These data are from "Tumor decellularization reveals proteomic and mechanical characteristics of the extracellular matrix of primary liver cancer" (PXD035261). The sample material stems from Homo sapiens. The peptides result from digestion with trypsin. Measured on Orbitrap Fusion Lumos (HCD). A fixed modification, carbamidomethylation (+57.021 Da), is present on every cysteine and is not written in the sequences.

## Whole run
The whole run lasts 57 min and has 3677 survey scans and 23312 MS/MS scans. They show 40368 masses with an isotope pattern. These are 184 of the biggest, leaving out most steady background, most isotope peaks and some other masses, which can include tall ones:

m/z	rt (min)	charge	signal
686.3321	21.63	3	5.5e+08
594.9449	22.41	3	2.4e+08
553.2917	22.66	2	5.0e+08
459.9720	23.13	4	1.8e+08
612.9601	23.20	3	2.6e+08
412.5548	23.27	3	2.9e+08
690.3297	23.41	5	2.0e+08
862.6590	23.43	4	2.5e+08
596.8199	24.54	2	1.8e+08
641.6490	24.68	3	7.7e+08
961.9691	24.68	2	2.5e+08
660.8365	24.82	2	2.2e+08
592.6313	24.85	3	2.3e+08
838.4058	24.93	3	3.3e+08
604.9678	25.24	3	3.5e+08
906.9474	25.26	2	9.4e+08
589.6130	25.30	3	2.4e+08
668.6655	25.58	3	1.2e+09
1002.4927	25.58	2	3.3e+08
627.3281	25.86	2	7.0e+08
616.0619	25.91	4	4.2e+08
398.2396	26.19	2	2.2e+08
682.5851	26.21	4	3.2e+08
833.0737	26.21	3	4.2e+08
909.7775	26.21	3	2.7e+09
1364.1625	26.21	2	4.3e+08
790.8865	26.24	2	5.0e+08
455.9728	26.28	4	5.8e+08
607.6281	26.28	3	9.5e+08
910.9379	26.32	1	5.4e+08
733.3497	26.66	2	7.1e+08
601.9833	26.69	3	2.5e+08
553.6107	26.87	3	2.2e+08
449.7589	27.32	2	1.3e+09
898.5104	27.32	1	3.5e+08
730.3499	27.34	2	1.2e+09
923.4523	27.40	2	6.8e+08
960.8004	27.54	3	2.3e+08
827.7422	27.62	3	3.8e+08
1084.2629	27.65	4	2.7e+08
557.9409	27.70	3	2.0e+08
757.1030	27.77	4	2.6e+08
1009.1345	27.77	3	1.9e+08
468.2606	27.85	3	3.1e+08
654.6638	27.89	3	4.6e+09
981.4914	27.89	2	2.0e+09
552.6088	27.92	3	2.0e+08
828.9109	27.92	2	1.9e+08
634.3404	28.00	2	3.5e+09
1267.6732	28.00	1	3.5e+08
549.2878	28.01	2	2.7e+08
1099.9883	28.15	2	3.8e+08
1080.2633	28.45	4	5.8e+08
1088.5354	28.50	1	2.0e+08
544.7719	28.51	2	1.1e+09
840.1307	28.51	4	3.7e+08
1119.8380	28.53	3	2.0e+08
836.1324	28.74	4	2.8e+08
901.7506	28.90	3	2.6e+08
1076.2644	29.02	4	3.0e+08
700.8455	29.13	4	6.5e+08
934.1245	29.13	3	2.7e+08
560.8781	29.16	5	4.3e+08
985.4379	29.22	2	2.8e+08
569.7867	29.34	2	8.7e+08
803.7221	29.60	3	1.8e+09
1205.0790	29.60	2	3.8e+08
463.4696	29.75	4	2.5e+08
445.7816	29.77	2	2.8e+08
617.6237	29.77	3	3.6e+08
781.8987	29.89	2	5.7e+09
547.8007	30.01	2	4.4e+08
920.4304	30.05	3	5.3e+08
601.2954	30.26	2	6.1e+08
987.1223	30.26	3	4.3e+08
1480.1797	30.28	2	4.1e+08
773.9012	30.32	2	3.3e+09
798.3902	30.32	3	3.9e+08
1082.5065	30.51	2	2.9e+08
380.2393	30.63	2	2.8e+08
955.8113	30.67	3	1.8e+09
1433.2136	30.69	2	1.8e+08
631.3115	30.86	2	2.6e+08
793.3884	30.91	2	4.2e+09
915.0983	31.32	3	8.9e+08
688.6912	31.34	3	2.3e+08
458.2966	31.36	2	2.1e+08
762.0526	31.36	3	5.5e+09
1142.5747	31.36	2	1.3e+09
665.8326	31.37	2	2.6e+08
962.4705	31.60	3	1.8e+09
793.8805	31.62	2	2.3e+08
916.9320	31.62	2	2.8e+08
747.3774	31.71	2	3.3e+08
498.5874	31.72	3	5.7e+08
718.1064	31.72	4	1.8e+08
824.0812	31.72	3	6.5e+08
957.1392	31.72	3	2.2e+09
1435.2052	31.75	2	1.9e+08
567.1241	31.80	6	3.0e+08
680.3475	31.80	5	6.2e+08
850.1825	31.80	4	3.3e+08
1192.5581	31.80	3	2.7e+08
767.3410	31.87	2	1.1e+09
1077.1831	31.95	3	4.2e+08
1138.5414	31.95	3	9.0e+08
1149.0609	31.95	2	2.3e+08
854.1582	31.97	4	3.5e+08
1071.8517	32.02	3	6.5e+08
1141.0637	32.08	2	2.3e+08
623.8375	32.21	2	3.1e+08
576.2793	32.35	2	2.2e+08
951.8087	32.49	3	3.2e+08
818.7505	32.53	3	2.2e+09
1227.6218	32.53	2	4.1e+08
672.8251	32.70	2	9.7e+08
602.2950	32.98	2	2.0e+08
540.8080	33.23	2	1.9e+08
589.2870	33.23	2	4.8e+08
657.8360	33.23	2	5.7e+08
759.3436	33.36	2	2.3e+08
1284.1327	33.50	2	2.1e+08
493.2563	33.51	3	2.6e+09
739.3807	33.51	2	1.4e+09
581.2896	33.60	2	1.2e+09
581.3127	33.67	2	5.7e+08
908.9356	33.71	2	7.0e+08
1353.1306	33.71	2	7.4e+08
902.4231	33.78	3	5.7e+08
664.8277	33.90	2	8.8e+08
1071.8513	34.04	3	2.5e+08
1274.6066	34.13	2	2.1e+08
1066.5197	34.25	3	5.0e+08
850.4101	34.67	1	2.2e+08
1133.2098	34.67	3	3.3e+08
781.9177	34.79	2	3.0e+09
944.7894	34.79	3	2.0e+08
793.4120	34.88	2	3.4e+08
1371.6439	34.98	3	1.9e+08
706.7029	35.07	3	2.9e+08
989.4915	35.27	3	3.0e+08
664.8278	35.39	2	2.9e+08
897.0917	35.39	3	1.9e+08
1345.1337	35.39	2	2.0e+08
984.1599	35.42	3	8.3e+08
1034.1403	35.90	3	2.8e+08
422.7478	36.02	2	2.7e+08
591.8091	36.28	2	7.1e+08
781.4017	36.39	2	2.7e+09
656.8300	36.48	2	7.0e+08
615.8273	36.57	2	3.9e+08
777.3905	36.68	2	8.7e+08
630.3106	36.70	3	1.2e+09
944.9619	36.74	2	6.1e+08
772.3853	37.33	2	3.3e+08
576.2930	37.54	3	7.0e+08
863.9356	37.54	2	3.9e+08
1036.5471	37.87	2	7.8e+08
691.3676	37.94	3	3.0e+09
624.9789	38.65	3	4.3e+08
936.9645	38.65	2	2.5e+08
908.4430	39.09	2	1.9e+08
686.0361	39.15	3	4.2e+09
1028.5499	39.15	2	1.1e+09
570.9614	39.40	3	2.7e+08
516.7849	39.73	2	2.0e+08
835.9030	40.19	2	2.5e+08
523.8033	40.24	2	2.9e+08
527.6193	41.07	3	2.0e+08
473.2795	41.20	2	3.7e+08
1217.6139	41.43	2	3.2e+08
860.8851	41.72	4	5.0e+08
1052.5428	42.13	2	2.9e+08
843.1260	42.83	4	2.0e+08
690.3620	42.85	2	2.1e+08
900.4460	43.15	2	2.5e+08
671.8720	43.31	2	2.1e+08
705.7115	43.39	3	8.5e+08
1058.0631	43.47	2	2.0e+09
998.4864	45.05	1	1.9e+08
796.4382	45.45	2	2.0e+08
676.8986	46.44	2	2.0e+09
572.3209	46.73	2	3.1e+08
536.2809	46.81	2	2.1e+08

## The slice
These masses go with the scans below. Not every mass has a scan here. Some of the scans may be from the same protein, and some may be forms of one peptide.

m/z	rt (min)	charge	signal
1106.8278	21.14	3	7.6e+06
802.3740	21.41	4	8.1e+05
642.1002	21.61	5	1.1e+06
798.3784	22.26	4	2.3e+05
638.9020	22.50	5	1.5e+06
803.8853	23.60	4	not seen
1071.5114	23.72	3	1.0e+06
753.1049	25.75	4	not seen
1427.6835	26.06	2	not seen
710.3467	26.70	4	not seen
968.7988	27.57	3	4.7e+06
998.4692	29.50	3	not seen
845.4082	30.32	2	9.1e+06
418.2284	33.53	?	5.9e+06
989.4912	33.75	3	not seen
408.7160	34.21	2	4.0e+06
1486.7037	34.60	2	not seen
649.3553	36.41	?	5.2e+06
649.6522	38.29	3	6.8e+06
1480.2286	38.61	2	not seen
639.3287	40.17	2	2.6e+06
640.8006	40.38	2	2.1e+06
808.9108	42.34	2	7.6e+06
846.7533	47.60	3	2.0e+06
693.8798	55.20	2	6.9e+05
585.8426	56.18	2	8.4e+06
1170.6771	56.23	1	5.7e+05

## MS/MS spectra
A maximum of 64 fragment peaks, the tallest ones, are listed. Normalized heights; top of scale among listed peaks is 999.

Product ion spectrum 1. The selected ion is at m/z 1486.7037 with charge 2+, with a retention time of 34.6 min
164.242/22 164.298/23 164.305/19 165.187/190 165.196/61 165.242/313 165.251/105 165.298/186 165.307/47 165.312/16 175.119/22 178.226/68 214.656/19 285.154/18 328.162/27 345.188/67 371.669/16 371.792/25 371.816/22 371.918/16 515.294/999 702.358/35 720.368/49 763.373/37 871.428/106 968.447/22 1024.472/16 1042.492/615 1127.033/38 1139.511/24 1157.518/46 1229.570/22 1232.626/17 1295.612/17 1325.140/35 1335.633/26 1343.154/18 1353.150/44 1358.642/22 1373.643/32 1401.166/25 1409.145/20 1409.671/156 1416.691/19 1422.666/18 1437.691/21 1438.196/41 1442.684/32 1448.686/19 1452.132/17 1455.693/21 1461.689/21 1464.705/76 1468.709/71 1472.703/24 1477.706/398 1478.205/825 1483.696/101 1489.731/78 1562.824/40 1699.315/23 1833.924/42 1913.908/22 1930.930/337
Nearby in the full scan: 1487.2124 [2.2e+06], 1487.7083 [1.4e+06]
Peak assignments:
  175.119 y1
  328.162 y3-NH3
  345.188 y3
  515.294 y5
  702.358 b8-H2O
  720.368 b8
  871.428 y9
  968.447 y10-NH3
  1024.472 y11-H2O
  1042.492 y11
  1127.033 y24++
  1139.511 y12-H2O
  1157.518 y12
  1229.570 b27++
  1232.626 b14
  1295.612 y13-H2O
  1353.150 y29++
  1401.166 y30-NH3++
  1409.671 y30++
  1472.703 b17-NH3
  1477.706 precursor-H2O++
  1478.205 precursor-NH3++
  1483.696 y15
  1489.731 b17
  1913.908 b21-NH3
  1930.930 b21
Likeliest peptide: GPP(ox)GPQGLP(ox)GLAGTAGEP(ox)GRDGNPGSDGLP(ox)GR
Probability: 40%
Protein: Collagen alpha-1(III) chain (COL3A1, P02461), if the peptide is right

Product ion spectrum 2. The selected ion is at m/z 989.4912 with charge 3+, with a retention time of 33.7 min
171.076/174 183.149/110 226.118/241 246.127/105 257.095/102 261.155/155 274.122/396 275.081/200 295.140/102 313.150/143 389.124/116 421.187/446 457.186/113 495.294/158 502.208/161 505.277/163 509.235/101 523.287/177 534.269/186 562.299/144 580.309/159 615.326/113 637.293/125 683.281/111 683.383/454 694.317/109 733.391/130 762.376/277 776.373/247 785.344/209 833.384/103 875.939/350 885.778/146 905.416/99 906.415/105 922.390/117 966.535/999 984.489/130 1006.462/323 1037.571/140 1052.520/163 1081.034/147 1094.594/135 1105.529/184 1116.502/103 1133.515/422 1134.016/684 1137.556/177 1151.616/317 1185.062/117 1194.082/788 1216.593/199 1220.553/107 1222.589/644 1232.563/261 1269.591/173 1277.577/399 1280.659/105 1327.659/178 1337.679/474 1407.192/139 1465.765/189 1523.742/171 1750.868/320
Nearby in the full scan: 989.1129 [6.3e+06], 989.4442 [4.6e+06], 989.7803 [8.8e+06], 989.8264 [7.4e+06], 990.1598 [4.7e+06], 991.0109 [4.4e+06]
Peak assignments:
  171.076 int. GP(ox)
  226.118 int. GPA
  295.140 b4-H2O
  313.150 b4
  495.294 a6
  505.277 b6-H2O
  509.235 int. P(ox)P(ox)GPAG
  523.287 b6
  562.299 b7-H2O
  580.309 b7
  683.383 y7
  733.391 y16++
  875.939 y19++
  966.535 y10
  1037.571 y11
  1052.520 y23++
  1081.034 y24++
  1094.594 y12
  1137.556 y25++
  1151.616 y13
  1194.082 y26++
  1216.593 b14
  1222.589 y27++
  1280.659 y14
  1327.659 y29++
  1337.679 y15
  1465.765 y16
  1750.868 y19
Likeliest peptide: GPTGPIGP(ox)P(ox)GPAGQP(ox)GDKGEGGAP(ox)GLP(ox)GIAGPR
Probability: 35%
Protein: Collagen alpha-1(III) chain (COL3A1, P02461), if the peptide is right

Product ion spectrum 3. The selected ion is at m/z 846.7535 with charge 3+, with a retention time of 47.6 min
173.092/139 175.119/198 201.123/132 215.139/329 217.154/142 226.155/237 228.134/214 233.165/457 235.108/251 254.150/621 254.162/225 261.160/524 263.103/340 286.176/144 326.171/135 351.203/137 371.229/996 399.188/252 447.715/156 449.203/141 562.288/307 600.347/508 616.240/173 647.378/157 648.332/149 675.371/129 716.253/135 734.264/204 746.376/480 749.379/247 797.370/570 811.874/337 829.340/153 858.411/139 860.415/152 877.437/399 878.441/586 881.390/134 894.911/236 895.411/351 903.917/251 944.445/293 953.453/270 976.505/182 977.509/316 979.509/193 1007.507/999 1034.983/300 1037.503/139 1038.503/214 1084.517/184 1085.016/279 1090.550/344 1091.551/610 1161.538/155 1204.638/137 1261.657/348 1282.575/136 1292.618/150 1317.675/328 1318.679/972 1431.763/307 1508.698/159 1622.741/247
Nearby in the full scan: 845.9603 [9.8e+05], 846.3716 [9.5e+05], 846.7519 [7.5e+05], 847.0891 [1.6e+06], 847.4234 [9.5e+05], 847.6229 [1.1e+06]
Peak assignments:
  217.154 y2
  254.150 int. VPG
  254.162 b2
  371.229 y4
  399.188 b6++
  447.715 b7++
  616.240 int. PGMSEN
  797.370 b6
  811.874 b14++
  894.911 b16-H2O++
  895.411 b16-NH3++
  903.917 b16++
  944.445 b17-H2O++
  953.453 b17++
  979.509 a8
  1007.507 b8
  1034.983 b18++
  1084.517 b19++
  1085.016 b19++ M+1
  1292.618 b11
  1508.698 b13
  1622.741 b14
Likeliest peptide: RPHDYQPLPGMSENPSVYVPGVV
Probability: 99%
Protein: Splicing factor U2AF 65 kDa subunit (U2AF2, P26368)

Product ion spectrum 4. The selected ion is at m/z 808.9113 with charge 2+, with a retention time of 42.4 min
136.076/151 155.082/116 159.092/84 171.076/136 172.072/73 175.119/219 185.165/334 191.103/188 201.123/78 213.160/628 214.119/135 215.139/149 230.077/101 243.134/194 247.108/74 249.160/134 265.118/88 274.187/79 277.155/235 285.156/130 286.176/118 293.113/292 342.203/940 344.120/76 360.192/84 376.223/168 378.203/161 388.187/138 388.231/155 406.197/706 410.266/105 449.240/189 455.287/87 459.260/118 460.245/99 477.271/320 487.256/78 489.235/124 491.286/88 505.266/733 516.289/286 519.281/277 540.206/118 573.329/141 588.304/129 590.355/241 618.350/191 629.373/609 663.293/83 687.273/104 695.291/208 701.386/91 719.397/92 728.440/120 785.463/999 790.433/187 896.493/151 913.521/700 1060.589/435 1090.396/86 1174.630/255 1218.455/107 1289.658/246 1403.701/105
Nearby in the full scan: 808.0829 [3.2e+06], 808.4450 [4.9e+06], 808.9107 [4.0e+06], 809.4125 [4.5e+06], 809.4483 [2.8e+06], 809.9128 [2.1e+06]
Peak assignments:
  175.119 y1
  214.119 b3
  274.187 y2
  285.156 int. QGV
  344.120 int. NDN
  388.231 y3
  516.289 y4
  540.206 b6-NH3
  629.373 y5
  687.273 b7-NH3
  728.440 y6
  785.463 y7
  896.493 y8-NH3
  913.521 y8
  1060.589 y9
  1174.630 y10
  1289.658 y11
  1403.701 y12
Likeliest peptide: GGVNDNFQGVLQNVR
Probability: 99%
Protein: Thrombospondin-1 (THBS1, P07996)

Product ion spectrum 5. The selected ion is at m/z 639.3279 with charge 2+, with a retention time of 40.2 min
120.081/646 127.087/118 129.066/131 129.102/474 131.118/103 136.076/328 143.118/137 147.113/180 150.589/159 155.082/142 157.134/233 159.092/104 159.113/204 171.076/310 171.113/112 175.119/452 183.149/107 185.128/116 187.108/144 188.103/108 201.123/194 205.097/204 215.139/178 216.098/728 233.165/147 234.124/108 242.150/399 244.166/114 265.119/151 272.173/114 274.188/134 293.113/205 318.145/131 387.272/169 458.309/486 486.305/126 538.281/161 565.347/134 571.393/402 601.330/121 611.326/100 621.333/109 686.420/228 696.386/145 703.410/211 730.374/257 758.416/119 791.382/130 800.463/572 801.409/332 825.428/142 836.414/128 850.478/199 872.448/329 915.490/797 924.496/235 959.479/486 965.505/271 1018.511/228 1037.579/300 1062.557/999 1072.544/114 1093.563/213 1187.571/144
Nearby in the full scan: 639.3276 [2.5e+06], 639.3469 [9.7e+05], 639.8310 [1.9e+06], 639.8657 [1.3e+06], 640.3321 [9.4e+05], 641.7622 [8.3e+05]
Peak assignments:
  120.081 imm(F)
  175.119 y1
  188.103 a2
  216.098 b2
  274.188 y2
  387.272 y3
  458.309 y4
  571.393 y5
  686.420 y6
  800.463 y7
  915.490 y8
  1062.557 y9
Likeliest peptide: TNFDNDIALVR
Probability: 99%
Protein: Complement C1s subcomponent (C1S, P09871)
Likely interfering peptide: LQIVEMPLAHK (2+), giving y1 147.113, b2 242.150, y5 565.347, y6 696.386, y7 825.428, y8 924.496, y9 1037.579

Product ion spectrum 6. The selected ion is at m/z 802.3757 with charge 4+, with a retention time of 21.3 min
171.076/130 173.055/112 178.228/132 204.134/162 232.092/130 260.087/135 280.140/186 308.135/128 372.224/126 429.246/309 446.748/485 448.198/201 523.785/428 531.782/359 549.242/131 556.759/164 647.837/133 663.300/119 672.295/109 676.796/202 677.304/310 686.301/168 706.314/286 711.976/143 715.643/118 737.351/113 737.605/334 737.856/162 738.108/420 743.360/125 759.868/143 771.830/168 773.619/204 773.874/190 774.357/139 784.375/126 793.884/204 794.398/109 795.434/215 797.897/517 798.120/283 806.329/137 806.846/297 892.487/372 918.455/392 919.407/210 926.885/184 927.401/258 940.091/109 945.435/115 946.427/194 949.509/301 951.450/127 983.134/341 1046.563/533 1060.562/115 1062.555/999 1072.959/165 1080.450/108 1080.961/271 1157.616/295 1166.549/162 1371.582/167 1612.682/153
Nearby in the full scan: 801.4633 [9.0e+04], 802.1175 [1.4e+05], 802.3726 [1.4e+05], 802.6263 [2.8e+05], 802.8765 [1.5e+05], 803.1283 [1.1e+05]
Peak assignments:
  171.076 int. P(ox)G
  173.055 b2
  204.134 y2
  232.092 a3
  260.087 b3
  308.135 int. P(ox)GH
  372.224 y4
  429.246 y5
  446.748 y10++
  523.785 y12++
  549.242 int. P(ox)GAP(ox)GH
  686.301 b15++
  737.605 y33++++
  737.856 y33++++ M+1
  738.108 y33++++ M+2
  773.619 y35++++
  773.874 y35++++ M+1
  795.434 y9
  797.897 y18++
  798.120 precursor-NH3++++
  806.846 b18++
  892.487 y10
  918.455 y21++
  927.401 b21++
  949.509 y11
  983.134 y33+++
  1046.563 y12
  1080.961 b24++
  1371.582 b15
  1612.682 b18
Likeliest peptide: DGSPGGKGDRGENGSP(ox)GAP(ox)GAP(ox)GHPGPP(ox)GPVGPAGK
Probability: 15%
Other contenders: DGSPGGKGDRGENGSP(ox)GAP(ox)GAPGHP(ox)GPP(ox)GPVGPAGK, probability 10%; DGSPGGKGDRGENGSP(ox)GAPGAP(ox)GHP(ox)GPP(ox)GPVGPAGK, probability 10%
The fragments leave the site open.
Protein: Collagen alpha-1(III) chain (COL3A1, P02461), if the peptide is right

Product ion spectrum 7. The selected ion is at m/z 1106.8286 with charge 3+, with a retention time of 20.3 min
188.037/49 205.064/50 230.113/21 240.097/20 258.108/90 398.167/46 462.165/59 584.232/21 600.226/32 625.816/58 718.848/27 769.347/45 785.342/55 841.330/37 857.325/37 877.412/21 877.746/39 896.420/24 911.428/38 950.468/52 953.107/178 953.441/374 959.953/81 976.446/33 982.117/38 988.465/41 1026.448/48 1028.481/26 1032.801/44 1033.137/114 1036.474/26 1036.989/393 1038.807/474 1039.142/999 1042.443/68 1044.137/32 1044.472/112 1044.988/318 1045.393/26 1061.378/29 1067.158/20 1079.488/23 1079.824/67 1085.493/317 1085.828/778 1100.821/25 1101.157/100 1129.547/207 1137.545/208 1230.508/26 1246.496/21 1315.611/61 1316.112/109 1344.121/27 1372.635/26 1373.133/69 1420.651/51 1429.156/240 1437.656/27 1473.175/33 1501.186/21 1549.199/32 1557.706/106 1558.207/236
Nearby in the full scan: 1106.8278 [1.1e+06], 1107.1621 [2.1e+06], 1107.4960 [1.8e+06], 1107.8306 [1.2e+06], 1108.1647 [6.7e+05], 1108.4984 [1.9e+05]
Peak assignments:
  205.064 b2
  240.097 int. P(ox)GS-H2O
  258.108 int. P(ox)GS
  398.167 b5-CH4SO
  462.165 b5
  625.816 y13++
  718.848 y15++
  911.428 y19++
  950.468 y10
  959.953 y20++
  988.465 y21++
  1028.481 y22-NH3++
  1036.989 y22++
  1038.807 y34+++
  1039.142 y34+++ M+1
  1061.378 b12
  1085.493 precursor-CH4SO+++
  1085.828 precursor-CH4SO+++ M+1
  1100.821 precursor-H2O+++
  1101.157 precursor-NH3+++
  1129.547 y24++
  1246.496 b14
  1315.611 y28++
  1316.112 y28++ M+1
  1344.121 y29++
  1372.635 y30++
  1373.133 y30++ M+1
  1420.651 y31-NH3++
  1429.156 y31++
  1501.186 y33++
  1549.199 y34-NH3++
  1557.706 y34++
  1558.207 y34++ M+1
Likeliest peptide: GM(ox)P(ox)GSP(ox)GGP(ox)GSDGKPGPP(ox)GSQGESGRP(ox)GPP(ox)GPSGPR
Probability: 30%
Protein: Collagen alpha-1(III) chain (COL3A1, P02461), if the peptide is right

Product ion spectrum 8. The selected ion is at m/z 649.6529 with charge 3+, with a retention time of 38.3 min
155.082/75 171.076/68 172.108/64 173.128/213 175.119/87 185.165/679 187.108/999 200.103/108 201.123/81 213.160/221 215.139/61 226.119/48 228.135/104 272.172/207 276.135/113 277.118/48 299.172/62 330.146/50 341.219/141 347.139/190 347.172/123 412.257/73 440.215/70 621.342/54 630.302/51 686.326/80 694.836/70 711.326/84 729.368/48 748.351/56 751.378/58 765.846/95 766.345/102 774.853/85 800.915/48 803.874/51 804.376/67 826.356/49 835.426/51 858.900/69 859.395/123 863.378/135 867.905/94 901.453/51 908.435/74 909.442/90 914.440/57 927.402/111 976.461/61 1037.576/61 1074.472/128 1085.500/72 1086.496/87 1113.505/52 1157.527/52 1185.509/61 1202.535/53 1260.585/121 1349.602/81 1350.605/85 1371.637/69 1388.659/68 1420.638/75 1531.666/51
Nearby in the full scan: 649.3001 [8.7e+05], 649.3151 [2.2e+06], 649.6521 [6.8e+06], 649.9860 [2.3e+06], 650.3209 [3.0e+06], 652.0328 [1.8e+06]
Peak assignments:
  172.108 int. QA-CO
  185.165 a2
  187.108 y2
  200.103 int. QA
  213.160 b2
  228.135 int. VQ
  276.135 int. FQ
  299.172 int. VQA
  341.219 b3
  347.139 y3
  347.172 int. QAF
  412.257 b4
  440.215 y8-H2O++
  751.378 b13++
  800.915 b14++
  803.874 y14++
  804.376 y14++ M+1
  858.900 y15-H2O++
  859.395 y15-NH3++
  867.905 y15++
  908.435 y16-H2O++
  1113.505 y10
  1260.585 y11
Likeliest peptide: LVQAFQFTDKHGEVCPA
Probability: 99%
Protein: Peroxiredoxin-1 (PRDX1, Q06830)

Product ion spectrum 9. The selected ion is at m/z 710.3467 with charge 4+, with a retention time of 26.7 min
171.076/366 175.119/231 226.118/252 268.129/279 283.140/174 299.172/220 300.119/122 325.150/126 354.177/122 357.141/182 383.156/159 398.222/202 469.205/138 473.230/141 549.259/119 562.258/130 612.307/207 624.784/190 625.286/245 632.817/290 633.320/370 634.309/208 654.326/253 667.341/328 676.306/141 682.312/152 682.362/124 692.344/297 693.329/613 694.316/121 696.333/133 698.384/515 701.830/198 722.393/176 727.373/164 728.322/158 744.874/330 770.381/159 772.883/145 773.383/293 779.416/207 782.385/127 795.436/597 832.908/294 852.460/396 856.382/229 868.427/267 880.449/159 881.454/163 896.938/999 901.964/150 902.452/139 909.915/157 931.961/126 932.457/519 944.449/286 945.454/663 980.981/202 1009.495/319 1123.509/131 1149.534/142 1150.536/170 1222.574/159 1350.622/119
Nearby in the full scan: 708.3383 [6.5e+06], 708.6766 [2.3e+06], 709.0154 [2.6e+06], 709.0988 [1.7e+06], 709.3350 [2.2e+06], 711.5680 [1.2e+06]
Peak assignments:
  226.118 int. AGP
  268.129 int. GPP(ox)
  283.140 int. GPQ
  300.119 int. P(ox)GE
  325.150 int. GGPP(ox)
  398.222 y8++
  469.205 int. PP(ox)GGSG
  562.258 b13++
  698.384 y7
  744.874 y17++
  773.383 y18++
  795.436 y8
  852.460 y9
  856.382 b10
  909.915 b22++
  1123.509 b13
  1222.574 b14
  1350.622 b16
Likeliest peptide: GAP(ox)GEKGEGGPP(ox)GVAGPP(ox)GGSGPAGPP(ox)GPQGVK
Probability: 30%
Protein: Collagen alpha-1(III) chain (COL3A1, P02461), if the peptide is right

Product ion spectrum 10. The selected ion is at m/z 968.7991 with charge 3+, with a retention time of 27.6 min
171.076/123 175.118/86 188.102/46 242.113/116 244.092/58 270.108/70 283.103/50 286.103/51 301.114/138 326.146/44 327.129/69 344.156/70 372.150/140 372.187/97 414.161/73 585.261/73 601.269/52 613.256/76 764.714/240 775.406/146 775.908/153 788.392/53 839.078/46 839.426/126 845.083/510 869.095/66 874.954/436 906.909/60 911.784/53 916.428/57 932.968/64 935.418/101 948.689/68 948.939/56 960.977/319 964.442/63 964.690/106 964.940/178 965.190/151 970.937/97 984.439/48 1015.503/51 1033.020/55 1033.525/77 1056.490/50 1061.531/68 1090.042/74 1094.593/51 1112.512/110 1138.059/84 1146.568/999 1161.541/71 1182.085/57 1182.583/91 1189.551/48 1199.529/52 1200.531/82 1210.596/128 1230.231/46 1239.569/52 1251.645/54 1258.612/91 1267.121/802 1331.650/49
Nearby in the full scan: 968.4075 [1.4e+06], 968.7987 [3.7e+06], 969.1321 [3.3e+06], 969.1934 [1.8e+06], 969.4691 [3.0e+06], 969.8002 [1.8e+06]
Peak assignments: no ion series assigned
Likeliest peptide: no peptide assigned

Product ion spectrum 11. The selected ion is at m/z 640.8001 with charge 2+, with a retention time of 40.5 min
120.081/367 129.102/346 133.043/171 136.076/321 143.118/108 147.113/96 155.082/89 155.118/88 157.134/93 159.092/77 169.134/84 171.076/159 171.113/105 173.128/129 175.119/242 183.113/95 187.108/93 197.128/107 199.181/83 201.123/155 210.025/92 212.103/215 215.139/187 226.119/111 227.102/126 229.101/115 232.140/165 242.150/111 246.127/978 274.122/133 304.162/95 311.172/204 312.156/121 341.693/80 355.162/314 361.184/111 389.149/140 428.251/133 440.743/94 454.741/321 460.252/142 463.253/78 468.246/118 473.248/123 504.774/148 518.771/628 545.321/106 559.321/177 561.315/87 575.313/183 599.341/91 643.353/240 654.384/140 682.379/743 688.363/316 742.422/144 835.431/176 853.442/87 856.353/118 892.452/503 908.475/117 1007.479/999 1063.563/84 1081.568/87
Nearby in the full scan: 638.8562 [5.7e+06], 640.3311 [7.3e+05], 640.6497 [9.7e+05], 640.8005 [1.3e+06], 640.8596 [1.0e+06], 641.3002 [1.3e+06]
Peak assignments:
  120.081 imm(F)
  133.043 a1
  175.119 y1
  232.140 y2
  246.127 a2
  274.122 b2
  361.184 y3
  389.149 b3
  460.252 y4
  559.321 y5
  688.363 y6
  835.431 y7
  892.452 y8
  1007.479 y9
Likeliest peptide: CLDGFEVVEGR
Probability: 99%
Protein: Complement C1s subcomponent (C1S, P09871)

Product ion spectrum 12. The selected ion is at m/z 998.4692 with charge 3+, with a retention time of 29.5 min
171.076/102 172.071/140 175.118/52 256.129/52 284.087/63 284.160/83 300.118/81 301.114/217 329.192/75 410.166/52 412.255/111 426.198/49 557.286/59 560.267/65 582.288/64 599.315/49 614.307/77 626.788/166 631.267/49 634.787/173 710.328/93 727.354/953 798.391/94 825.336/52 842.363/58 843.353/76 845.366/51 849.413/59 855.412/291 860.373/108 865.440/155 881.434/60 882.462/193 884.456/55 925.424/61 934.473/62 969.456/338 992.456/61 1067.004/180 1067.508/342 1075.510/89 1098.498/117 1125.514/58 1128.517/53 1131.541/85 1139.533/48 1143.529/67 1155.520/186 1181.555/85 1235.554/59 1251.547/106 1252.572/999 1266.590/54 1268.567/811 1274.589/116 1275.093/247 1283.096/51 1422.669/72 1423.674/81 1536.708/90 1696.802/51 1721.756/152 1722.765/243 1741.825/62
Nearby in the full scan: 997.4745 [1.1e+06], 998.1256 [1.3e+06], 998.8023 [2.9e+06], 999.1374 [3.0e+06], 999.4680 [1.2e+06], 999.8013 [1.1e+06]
Peak assignments: no ion series assigned
Likeliest peptide: not identified

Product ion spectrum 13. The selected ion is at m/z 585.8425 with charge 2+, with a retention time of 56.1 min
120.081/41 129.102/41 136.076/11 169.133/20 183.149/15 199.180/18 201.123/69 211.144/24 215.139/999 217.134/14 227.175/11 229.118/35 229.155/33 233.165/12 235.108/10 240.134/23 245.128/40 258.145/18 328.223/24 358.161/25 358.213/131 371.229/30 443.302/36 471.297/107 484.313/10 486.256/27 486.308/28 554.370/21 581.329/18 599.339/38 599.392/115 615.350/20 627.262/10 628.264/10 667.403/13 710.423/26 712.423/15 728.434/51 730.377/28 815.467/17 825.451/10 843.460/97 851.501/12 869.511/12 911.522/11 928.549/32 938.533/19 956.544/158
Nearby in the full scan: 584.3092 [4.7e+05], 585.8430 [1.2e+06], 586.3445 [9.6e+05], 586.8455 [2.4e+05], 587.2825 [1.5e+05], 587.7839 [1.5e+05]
Peak assignments:
  120.081 imm(F)
  183.149 int. LP-CO
  199.180 int. LL-CO
  201.123 a2
  211.144 int. LP
  215.139 y2
  217.134 int. PF-CO
  227.175 int. LL
  229.118 b2
  240.134 int. EK-H2O
  245.128 int. PF
  258.145 int. EK
  328.223 y3
  358.161 b3
  358.213 int. PFL
  371.229 int. LEK
  471.297 int. PFLL
  486.256 b4
  486.308 int. KPFL
  730.377 b6
  815.467 a7
  825.451 b7-H2O
  843.460 b7
  928.549 a8
  938.533 b8-H2O
  956.544 b8
Likeliest peptide: DLEKPFLLPV
Probability: 99%
Protein: Elongation factor Tu, mitochondrial (TUFM, P49411)

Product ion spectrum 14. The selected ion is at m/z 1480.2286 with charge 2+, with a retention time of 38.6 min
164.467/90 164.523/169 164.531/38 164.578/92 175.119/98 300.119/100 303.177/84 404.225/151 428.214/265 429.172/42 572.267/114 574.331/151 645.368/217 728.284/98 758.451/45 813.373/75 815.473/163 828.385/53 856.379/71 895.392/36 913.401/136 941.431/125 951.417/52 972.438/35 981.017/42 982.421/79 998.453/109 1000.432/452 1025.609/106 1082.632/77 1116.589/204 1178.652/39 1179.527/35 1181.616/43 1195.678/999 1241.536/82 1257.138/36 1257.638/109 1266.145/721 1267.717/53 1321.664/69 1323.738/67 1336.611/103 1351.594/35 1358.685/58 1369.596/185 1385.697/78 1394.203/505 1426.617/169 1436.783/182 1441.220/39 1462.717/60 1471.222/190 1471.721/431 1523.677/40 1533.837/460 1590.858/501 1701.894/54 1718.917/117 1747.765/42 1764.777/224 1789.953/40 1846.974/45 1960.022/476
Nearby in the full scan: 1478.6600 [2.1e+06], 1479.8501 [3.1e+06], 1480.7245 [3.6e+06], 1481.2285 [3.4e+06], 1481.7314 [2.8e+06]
Peak assignments:
  175.119 y1
  300.119 int. P(ox)GE
  303.177 y3
  404.225 y4
  428.214 int. P(ox)GEK
  429.172 b5
  572.267 int. P(ox)GEKGS
  574.331 y6
  645.368 y7
  728.284 b8
  758.451 y8
  815.473 y9
  828.385 a9
  856.379 b9
  895.392 b10-H2O
  913.401 b10
  972.438 a11
  982.421 b11-H2O
  1000.432 b11
  1025.609 y11
  1082.632 y12
  1116.589 y25++
  1178.652 y13-NH3
  1195.678 y13
  1241.536 b14
  1257.138 y28-H2O++
  1257.638 y28-NH3++
  1266.145 y28++
  1321.664 y29-NH3++
  1323.738 y15
  1351.594 b15-H2O
  1358.685 y30++
  1369.596 b15
  1385.697 y31-NH3++
  1394.203 y31++
  1426.617 b16
  1436.783 y16
  1471.222 precursor-H2O++
  1471.721 precursor-NH3++
  1523.677 b17
  1533.837 y17
  1590.858 y18
  1701.894 y19-NH3
  1718.917 y19
  1747.765 b20-NH3
  1764.777 b20
  1789.953 y20
  1846.974 y21
  1960.022 y22
Likeliest peptide: GDAGQP(ox)GEKGSP(ox)GAQGPP(ox)GAP(ox)GPLGIAGITGAR
Probability: 70%
Protein: Collagen alpha-1(III) chain (COL3A1, P02461), if the peptide is right

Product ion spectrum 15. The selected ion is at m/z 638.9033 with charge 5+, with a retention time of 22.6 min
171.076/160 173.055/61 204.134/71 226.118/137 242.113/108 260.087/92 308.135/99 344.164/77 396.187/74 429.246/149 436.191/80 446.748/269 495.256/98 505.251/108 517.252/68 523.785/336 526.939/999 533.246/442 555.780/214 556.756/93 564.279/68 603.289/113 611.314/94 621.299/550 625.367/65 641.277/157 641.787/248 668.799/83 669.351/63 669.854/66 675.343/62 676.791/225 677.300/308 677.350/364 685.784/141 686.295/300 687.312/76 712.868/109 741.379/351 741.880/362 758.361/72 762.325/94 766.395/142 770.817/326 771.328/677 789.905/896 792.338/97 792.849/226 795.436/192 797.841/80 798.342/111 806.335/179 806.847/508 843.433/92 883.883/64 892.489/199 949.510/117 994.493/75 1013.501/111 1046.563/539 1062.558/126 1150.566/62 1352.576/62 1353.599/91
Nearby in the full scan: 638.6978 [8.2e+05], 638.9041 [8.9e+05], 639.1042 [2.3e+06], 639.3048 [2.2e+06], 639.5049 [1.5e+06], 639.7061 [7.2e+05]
Peak assignments:
  171.076 int. P(ox)G
  173.055 b2
  204.134 y2
  226.118 int. GAP
  242.113 int. GSP
  260.087 b3
  308.135 int. P(ox)GH
  396.187 int. P(ox)GAPG
  429.246 y5
  446.748 y10++
  523.785 y12++
  526.939 y18+++
  533.246 int. PGAP(ox)GH
  625.367 y7
  677.350 y15++
  686.295 b15++
  712.868 y16++
  741.379 y17++
  741.880 y17++ M+1
  762.325 b17-H2O++
  771.328 b9
  789.905 y18++
  795.436 y9
  797.841 b18-H2O++
  798.342 b18-NH3++
  806.847 b18++
  883.883 b20++
  892.489 y10
  949.510 y11
  1046.563 y12
Likeliest peptide: DGSPGGKGDRGENGSP(ox)GAPGAP(ox)GHPGPP(ox)GPVGPAGK
Probability: 35%
Protein: Collagen alpha-1(III) chain (COL3A1, P02461), if the peptide is right

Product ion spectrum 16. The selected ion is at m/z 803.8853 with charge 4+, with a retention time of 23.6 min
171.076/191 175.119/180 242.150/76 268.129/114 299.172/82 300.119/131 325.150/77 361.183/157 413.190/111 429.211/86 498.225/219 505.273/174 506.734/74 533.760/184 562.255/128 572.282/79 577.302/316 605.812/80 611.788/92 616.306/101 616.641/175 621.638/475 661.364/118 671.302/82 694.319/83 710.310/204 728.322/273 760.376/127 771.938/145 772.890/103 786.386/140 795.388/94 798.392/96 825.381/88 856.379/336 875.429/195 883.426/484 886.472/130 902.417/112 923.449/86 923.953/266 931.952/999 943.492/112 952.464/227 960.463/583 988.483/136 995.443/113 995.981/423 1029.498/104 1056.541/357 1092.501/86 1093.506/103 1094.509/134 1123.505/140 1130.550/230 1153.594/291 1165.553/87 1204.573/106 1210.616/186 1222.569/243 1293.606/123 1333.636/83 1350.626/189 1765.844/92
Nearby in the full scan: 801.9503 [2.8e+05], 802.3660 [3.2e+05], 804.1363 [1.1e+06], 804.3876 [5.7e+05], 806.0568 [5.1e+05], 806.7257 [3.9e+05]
Peak assignments: no ion series assigned
Likeliest peptide: no reliable match

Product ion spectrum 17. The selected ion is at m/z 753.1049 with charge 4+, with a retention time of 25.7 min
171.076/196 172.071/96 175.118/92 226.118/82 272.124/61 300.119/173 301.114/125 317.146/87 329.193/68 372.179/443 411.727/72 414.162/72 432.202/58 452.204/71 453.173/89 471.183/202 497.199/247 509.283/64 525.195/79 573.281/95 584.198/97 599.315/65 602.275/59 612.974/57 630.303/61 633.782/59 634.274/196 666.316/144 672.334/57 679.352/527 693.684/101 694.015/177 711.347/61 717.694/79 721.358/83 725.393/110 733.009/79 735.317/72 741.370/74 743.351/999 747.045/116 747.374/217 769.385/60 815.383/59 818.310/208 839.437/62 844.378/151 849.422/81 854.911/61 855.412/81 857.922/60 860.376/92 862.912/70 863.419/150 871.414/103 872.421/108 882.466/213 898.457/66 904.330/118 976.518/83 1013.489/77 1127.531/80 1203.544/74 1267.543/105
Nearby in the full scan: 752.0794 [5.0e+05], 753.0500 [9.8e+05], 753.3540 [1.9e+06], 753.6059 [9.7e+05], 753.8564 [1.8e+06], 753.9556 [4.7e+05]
Peak assignments:
  172.071 b2
  175.118 y1
  300.119 int. P(ox)GE
  301.114 b3
  329.193 y3
  372.179 y7++
  414.162 int. P(ox)GEN
  471.183 int. P(ox)GENG
  509.283 y5-CH4SO
  573.281 y5
  630.303 y6
  633.782 y13-H2O++
  634.274 y13-NH3++
  679.352 y7-CH4SO
  743.351 y7
  844.378 b9
  854.911 b18-NH3++
  855.412 b18-NH3++ M+1
  863.419 b18++
  871.414 y9
  872.421 y9 M+1
  1127.531 b12
  1267.543 y13-NH3
Likeliest peptide: NGEKGETGAP(ox)GLKGENGLP(ox)GENGAP(ox)GPM(ox)GPR
Probability: 20%
Other contenders: NGEKGETGAP(ox)GLKGENGLP(ox)GENGAP(ox)GP(ox)MGPR, probability 15%
The fragments leave the site open.
Protein: Collagen alpha-1(III) chain (COL3A1, P02461), if the peptide is right

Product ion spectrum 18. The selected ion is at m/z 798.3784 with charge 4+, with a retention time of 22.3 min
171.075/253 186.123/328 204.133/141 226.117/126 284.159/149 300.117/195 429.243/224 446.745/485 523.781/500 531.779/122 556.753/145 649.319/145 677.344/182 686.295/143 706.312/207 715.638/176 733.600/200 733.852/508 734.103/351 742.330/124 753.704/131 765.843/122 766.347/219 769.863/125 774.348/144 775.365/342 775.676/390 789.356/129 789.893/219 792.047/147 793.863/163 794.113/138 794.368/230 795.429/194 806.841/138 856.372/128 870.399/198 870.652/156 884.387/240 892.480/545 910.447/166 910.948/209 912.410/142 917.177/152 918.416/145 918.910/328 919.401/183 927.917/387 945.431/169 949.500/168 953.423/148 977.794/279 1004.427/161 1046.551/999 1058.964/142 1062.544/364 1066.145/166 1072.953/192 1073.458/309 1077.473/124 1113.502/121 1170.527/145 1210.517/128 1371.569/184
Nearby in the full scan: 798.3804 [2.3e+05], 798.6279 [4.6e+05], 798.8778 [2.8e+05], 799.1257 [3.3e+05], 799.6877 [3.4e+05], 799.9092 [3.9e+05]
Peak assignments:
  171.075 int. P(ox)G
  186.123 y2-H2O
  204.133 y2
  226.117 int. GAP
  429.243 y5
  446.745 y10++
  523.781 y12++
  677.344 y15++
  686.295 b15++
  715.638 b24+++
  733.600 y33++++
  733.852 y33++++ M+1
  734.103 y33++++ M+2
  789.893 y18++
  793.863 precursor-H2O++++
  794.113 precursor-NH3++++
  794.368 precursor-NH3++++ M+1
  795.429 y9
  806.841 b18++
  892.480 y10
  910.447 y21++
  910.948 y21++ M+1
  919.401 b21++
  945.431 y32+++
  949.500 y11
  977.794 y33+++
  1004.427 b23++
  1046.551 y12
  1072.953 b24++
  1073.458 b24++ M+1
  1113.502 b12
  1210.517 b13-NH3
  1371.569 b15
Likeliest peptide: DGSPGGKGDRGENGSP(ox)GAPGAP(ox)GHPGPP(ox)GPVGPAGK
Probability: 35%
Protein: Collagen alpha-1(III) chain (COL3A1, P02461), if the peptide is right

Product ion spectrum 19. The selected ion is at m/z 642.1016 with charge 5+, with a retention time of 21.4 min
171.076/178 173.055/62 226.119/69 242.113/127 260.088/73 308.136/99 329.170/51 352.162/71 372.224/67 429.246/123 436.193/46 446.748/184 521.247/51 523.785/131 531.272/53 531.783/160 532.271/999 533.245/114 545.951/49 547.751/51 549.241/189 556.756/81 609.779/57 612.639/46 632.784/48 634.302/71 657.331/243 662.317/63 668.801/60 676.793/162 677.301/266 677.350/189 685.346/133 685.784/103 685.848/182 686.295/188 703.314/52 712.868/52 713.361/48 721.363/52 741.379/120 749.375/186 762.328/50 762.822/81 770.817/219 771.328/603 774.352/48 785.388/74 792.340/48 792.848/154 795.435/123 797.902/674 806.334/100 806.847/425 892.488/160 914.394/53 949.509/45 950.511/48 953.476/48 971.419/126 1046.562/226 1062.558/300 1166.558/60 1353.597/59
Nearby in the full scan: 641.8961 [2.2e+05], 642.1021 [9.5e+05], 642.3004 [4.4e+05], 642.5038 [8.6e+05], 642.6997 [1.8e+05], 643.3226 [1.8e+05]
Peak assignments:
  171.076 int. P(ox)G
  173.055 b2
  226.119 int. GAP
  242.113 int. GSP
  260.088 b3
  308.136 int. GHP(ox)
  372.224 y4
  429.246 y5
  446.748 y10++
  531.783 y12++
  532.271 y18+++
  533.245 int. P(ox)GAPGH
  612.639 y21+++
  677.350 y15++
  686.295 b15++
  712.868 y16++
  741.379 y17++
  762.328 b17-H2O++
  762.822 b17-NH3++
  771.328 b9
  795.435 y9
  797.902 y18++
  806.847 b18++
  892.488 y10
  949.509 y11
  950.511 y11 M+1
  1062.558 y12
Likeliest peptide: DGSPGGKGDRGENGSP(ox)GAP(ox)GAPGHP(ox)GPP(ox)GPVGPAGK
Probability: 15%
Other contenders: DGSPGGKGDRGENGSP(ox)GAP(ox)GAP(ox)GHPGPP(ox)GPVGPAGK, probability 15%
The fragments leave the site open.
Protein: Collagen alpha-1(III) chain (COL3A1, P02461), if the peptide is right

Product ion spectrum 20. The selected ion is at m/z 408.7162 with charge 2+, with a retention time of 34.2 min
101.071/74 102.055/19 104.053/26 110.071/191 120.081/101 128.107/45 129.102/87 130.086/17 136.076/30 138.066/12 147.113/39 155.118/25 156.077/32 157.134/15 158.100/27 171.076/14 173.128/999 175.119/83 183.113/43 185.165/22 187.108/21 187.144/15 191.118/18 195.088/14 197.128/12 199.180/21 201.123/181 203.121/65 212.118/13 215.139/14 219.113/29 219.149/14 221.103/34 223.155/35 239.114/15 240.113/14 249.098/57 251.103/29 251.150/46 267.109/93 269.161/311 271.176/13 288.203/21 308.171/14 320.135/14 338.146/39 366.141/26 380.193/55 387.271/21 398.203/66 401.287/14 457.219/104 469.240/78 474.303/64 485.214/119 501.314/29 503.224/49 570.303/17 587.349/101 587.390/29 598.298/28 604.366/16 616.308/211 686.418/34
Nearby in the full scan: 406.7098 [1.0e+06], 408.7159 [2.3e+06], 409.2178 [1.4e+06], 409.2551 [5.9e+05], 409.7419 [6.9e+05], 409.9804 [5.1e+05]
Peak assignments:
  102.055 imm(E)
  110.071 imm(H)
  120.081 imm(F)
  173.128 a2
  183.113 b2-H2O
  191.118 int. FA-CO
  201.123 b2
  219.113 int. FA
  239.114 int. EH-CO
  249.098 int. EH-H2O
  251.150 y2-H2O
  267.109 int. EH
  269.161 y2
  320.135 int. AEH-H2O
  338.146 int. AEH
  380.193 y3-H2O
  398.203 y3
  469.240 y4
  485.214 int. FAEH
  598.298 y5-H2O
  616.308 y5
Likeliest peptide: TVFAEHI
Probability: 95%
Protein: Large ribosomal subunit protein uL3 (RPL3, P39023)

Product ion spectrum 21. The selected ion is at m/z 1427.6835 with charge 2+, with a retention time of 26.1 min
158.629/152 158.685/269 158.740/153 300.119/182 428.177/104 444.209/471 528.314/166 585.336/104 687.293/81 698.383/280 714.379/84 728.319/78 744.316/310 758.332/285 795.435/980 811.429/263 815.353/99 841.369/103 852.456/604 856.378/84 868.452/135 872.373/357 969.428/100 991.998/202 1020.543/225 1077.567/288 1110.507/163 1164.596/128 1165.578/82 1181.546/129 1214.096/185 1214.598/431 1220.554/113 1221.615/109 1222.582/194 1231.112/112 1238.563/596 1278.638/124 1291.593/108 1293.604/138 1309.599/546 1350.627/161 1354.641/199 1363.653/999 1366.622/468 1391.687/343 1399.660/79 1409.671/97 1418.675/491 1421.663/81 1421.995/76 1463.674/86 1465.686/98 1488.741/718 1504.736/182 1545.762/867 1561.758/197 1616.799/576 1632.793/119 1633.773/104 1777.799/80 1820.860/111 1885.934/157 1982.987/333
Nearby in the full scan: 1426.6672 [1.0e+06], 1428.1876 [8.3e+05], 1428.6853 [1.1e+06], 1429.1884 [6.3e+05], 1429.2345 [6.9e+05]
Peak assignments:
  300.119 int. P(ox)GE
  428.177 b5
  444.209 int. EKGE
  528.314 y5
  585.336 y6
  698.383 y7
  795.435 y8
  852.456 y9
  856.378 b10
  969.428 b11
  1020.543 y11
  1077.567 y12
  1164.596 y13
  1214.096 y28++
  1214.598 y28++ M+1
  1220.554 b14-H2O
  1221.615 y14
  1238.563 b14
  1278.638 y15
  1291.593 b15-H2O
  1309.599 b15
  1354.641 b32++
  1363.653 y31++
  1366.622 b16
  1391.687 y16
  1418.675 precursor-H2O++
  1463.674 b17
  1488.741 y17
  1545.762 y18
  1616.799 y19
  1777.799 b21
  1885.934 y22
Likeliest peptide: GAP(ox)GEKGEGGP(ox)P(ox)GVAGPP(ox)GGSGPAGPP(ox)GPQGVK
Probability: 70%
Protein: Collagen alpha-1(III) chain (COL3A1, P02461), if the peptide is right

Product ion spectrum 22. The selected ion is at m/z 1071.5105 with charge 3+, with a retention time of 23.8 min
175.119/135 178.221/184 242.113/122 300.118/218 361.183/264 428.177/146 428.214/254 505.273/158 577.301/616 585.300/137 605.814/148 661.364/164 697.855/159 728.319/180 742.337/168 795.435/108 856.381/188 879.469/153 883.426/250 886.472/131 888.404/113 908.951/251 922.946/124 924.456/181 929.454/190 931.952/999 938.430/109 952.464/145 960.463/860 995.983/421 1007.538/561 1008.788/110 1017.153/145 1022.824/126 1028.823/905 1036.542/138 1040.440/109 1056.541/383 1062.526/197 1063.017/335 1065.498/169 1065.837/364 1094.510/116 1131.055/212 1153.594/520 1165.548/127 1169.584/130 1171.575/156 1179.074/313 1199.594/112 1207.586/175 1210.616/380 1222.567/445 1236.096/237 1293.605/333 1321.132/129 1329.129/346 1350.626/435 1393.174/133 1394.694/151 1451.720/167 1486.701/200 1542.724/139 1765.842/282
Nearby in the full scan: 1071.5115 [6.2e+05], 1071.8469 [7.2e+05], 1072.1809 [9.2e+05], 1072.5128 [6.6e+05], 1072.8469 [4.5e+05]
Peak assignments: no ion series assigned
Likeliest peptide: unassigned

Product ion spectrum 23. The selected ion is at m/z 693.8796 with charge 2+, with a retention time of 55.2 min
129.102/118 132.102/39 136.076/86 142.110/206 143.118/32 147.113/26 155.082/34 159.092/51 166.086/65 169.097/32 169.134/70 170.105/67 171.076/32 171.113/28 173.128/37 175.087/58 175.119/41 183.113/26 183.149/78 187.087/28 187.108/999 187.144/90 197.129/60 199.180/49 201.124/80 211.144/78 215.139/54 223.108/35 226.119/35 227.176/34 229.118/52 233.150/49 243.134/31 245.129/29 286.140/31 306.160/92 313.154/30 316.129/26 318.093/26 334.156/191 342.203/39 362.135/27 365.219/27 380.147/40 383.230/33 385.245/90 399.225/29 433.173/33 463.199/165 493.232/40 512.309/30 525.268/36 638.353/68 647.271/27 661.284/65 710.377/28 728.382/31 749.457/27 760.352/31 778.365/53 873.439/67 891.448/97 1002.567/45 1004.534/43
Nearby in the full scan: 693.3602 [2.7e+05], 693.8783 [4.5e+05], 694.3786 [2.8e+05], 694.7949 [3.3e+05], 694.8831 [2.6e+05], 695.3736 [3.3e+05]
Peak assignments:
  136.076 imm(Y)
  169.097 y2-H2O
  187.108 y2
  199.180 a2
  227.176 b2
  286.140 int. DAV
  342.203 b3
  362.135 int. DTY-H2O
  365.219 y4-H2O
  380.147 int. DTY
  383.230 y4
  399.225 int. LDAV
  493.232 int. DTYI
  512.309 b5
  710.377 b7-H2O
  728.382 b7
  873.439 b8-H2O
  891.448 b8
  1004.534 b9
Likeliest peptide: LLDAVDTYIPVPA
Probability: 99%
Protein: Elongation factor Tu, mitochondrial (TUFM, P49411)

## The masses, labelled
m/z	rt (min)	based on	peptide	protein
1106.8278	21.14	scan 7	GM(ox)P(ox)GSP(ox)GGP(ox)GSDGKPGPP(ox)GSQGESGRP(ox)GPP(ox)GPSGPR (only a guess)	COL3A1, if the peptide is right
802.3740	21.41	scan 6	DGSPGGKGDRGENGSP(ox)GAP(ox)GAP(ox)GHPGPP(ox)GPVGPAGK (only a guess)	COL3A1, if the peptide is right
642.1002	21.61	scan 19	DGSPGGKGDRGENGSP(ox)GAP(ox)GAPGHP(ox)GPP(ox)GPVGPAGK (only a guess)	COL3A1, if the peptide is right
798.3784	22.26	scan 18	DGSPGGKGDRGENGSP(ox)GAPGAP(ox)GHPGPP(ox)GPVGPAGK (only a guess)	COL3A1, if the peptide is right
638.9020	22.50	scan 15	DGSPGGKGDRGENGSP(ox)GAPGAP(ox)GHPGPP(ox)GPVGPAGK (only a guess)	COL3A1, if the peptide is right
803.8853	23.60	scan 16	no label	-
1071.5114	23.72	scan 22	no label	-
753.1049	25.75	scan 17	NGEKGETGAP(ox)GLKGENGLP(ox)GENGAP(ox)GPM(ox)GPR (only a guess)	COL3A1, if the peptide is right
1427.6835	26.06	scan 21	GAP(ox)GEKGEGGP(ox)P(ox)GVAGPP(ox)GGSGPAGPP(ox)GPQGVK (uncertain)	COL3A1, if the peptide is right
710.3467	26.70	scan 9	GAP(ox)GEKGEGGPP(ox)GVAGPP(ox)GGSGPAGPP(ox)GPQGVK (only a guess)	COL3A1, if the peptide is right
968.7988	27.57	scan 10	no label	-
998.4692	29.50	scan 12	no label	-
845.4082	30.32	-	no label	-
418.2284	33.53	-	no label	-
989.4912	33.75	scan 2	GPTGPIGP(ox)P(ox)GPAGQP(ox)GDKGEGGAP(ox)GLP(ox)GIAGPR (only a guess)	COL3A1, if the peptide is right
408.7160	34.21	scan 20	TVFAEHI	RPL3
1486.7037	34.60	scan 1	GPP(ox)GPQGLP(ox)GLAGTAGEP(ox)GRDGNPGSDGLP(ox)GR (only a guess)	COL3A1, if the peptide is right
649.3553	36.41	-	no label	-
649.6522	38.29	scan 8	LVQAFQFTDKHGEVCPA	PRDX1
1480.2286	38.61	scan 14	GDAGQP(ox)GEKGSP(ox)GAQGPP(ox)GAP(ox)GPLGIAGITGAR (uncertain)	COL3A1, if the peptide is right
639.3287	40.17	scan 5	TNFDNDIALVR	C1S
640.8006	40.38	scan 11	CLDGFEVVEGR	C1S
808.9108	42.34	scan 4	GGVNDNFQGVLQNVR	THBS1
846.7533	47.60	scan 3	RPHDYQPLPGMSENPSVYVPGVV	U2AF2
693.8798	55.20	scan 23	LLDAVDTYIPVPA	TUFM
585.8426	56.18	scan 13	DLEKPFLLPV	TUFM
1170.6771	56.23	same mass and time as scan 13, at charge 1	DLEKPFLLPV	TUFM

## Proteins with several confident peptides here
- Scans 5 and 11: 2 peptides of Complement C1s subcomponent (C1S, P09871). These scans cover residues 321-331 and 524-534 of its 688 residues.
- Scans 13 and 23: 2 peptides of Elongation factor Tu, mitochondrial (TUFM, P49411). These scans cover residues 242-254 and 256-265 of its 455 residues.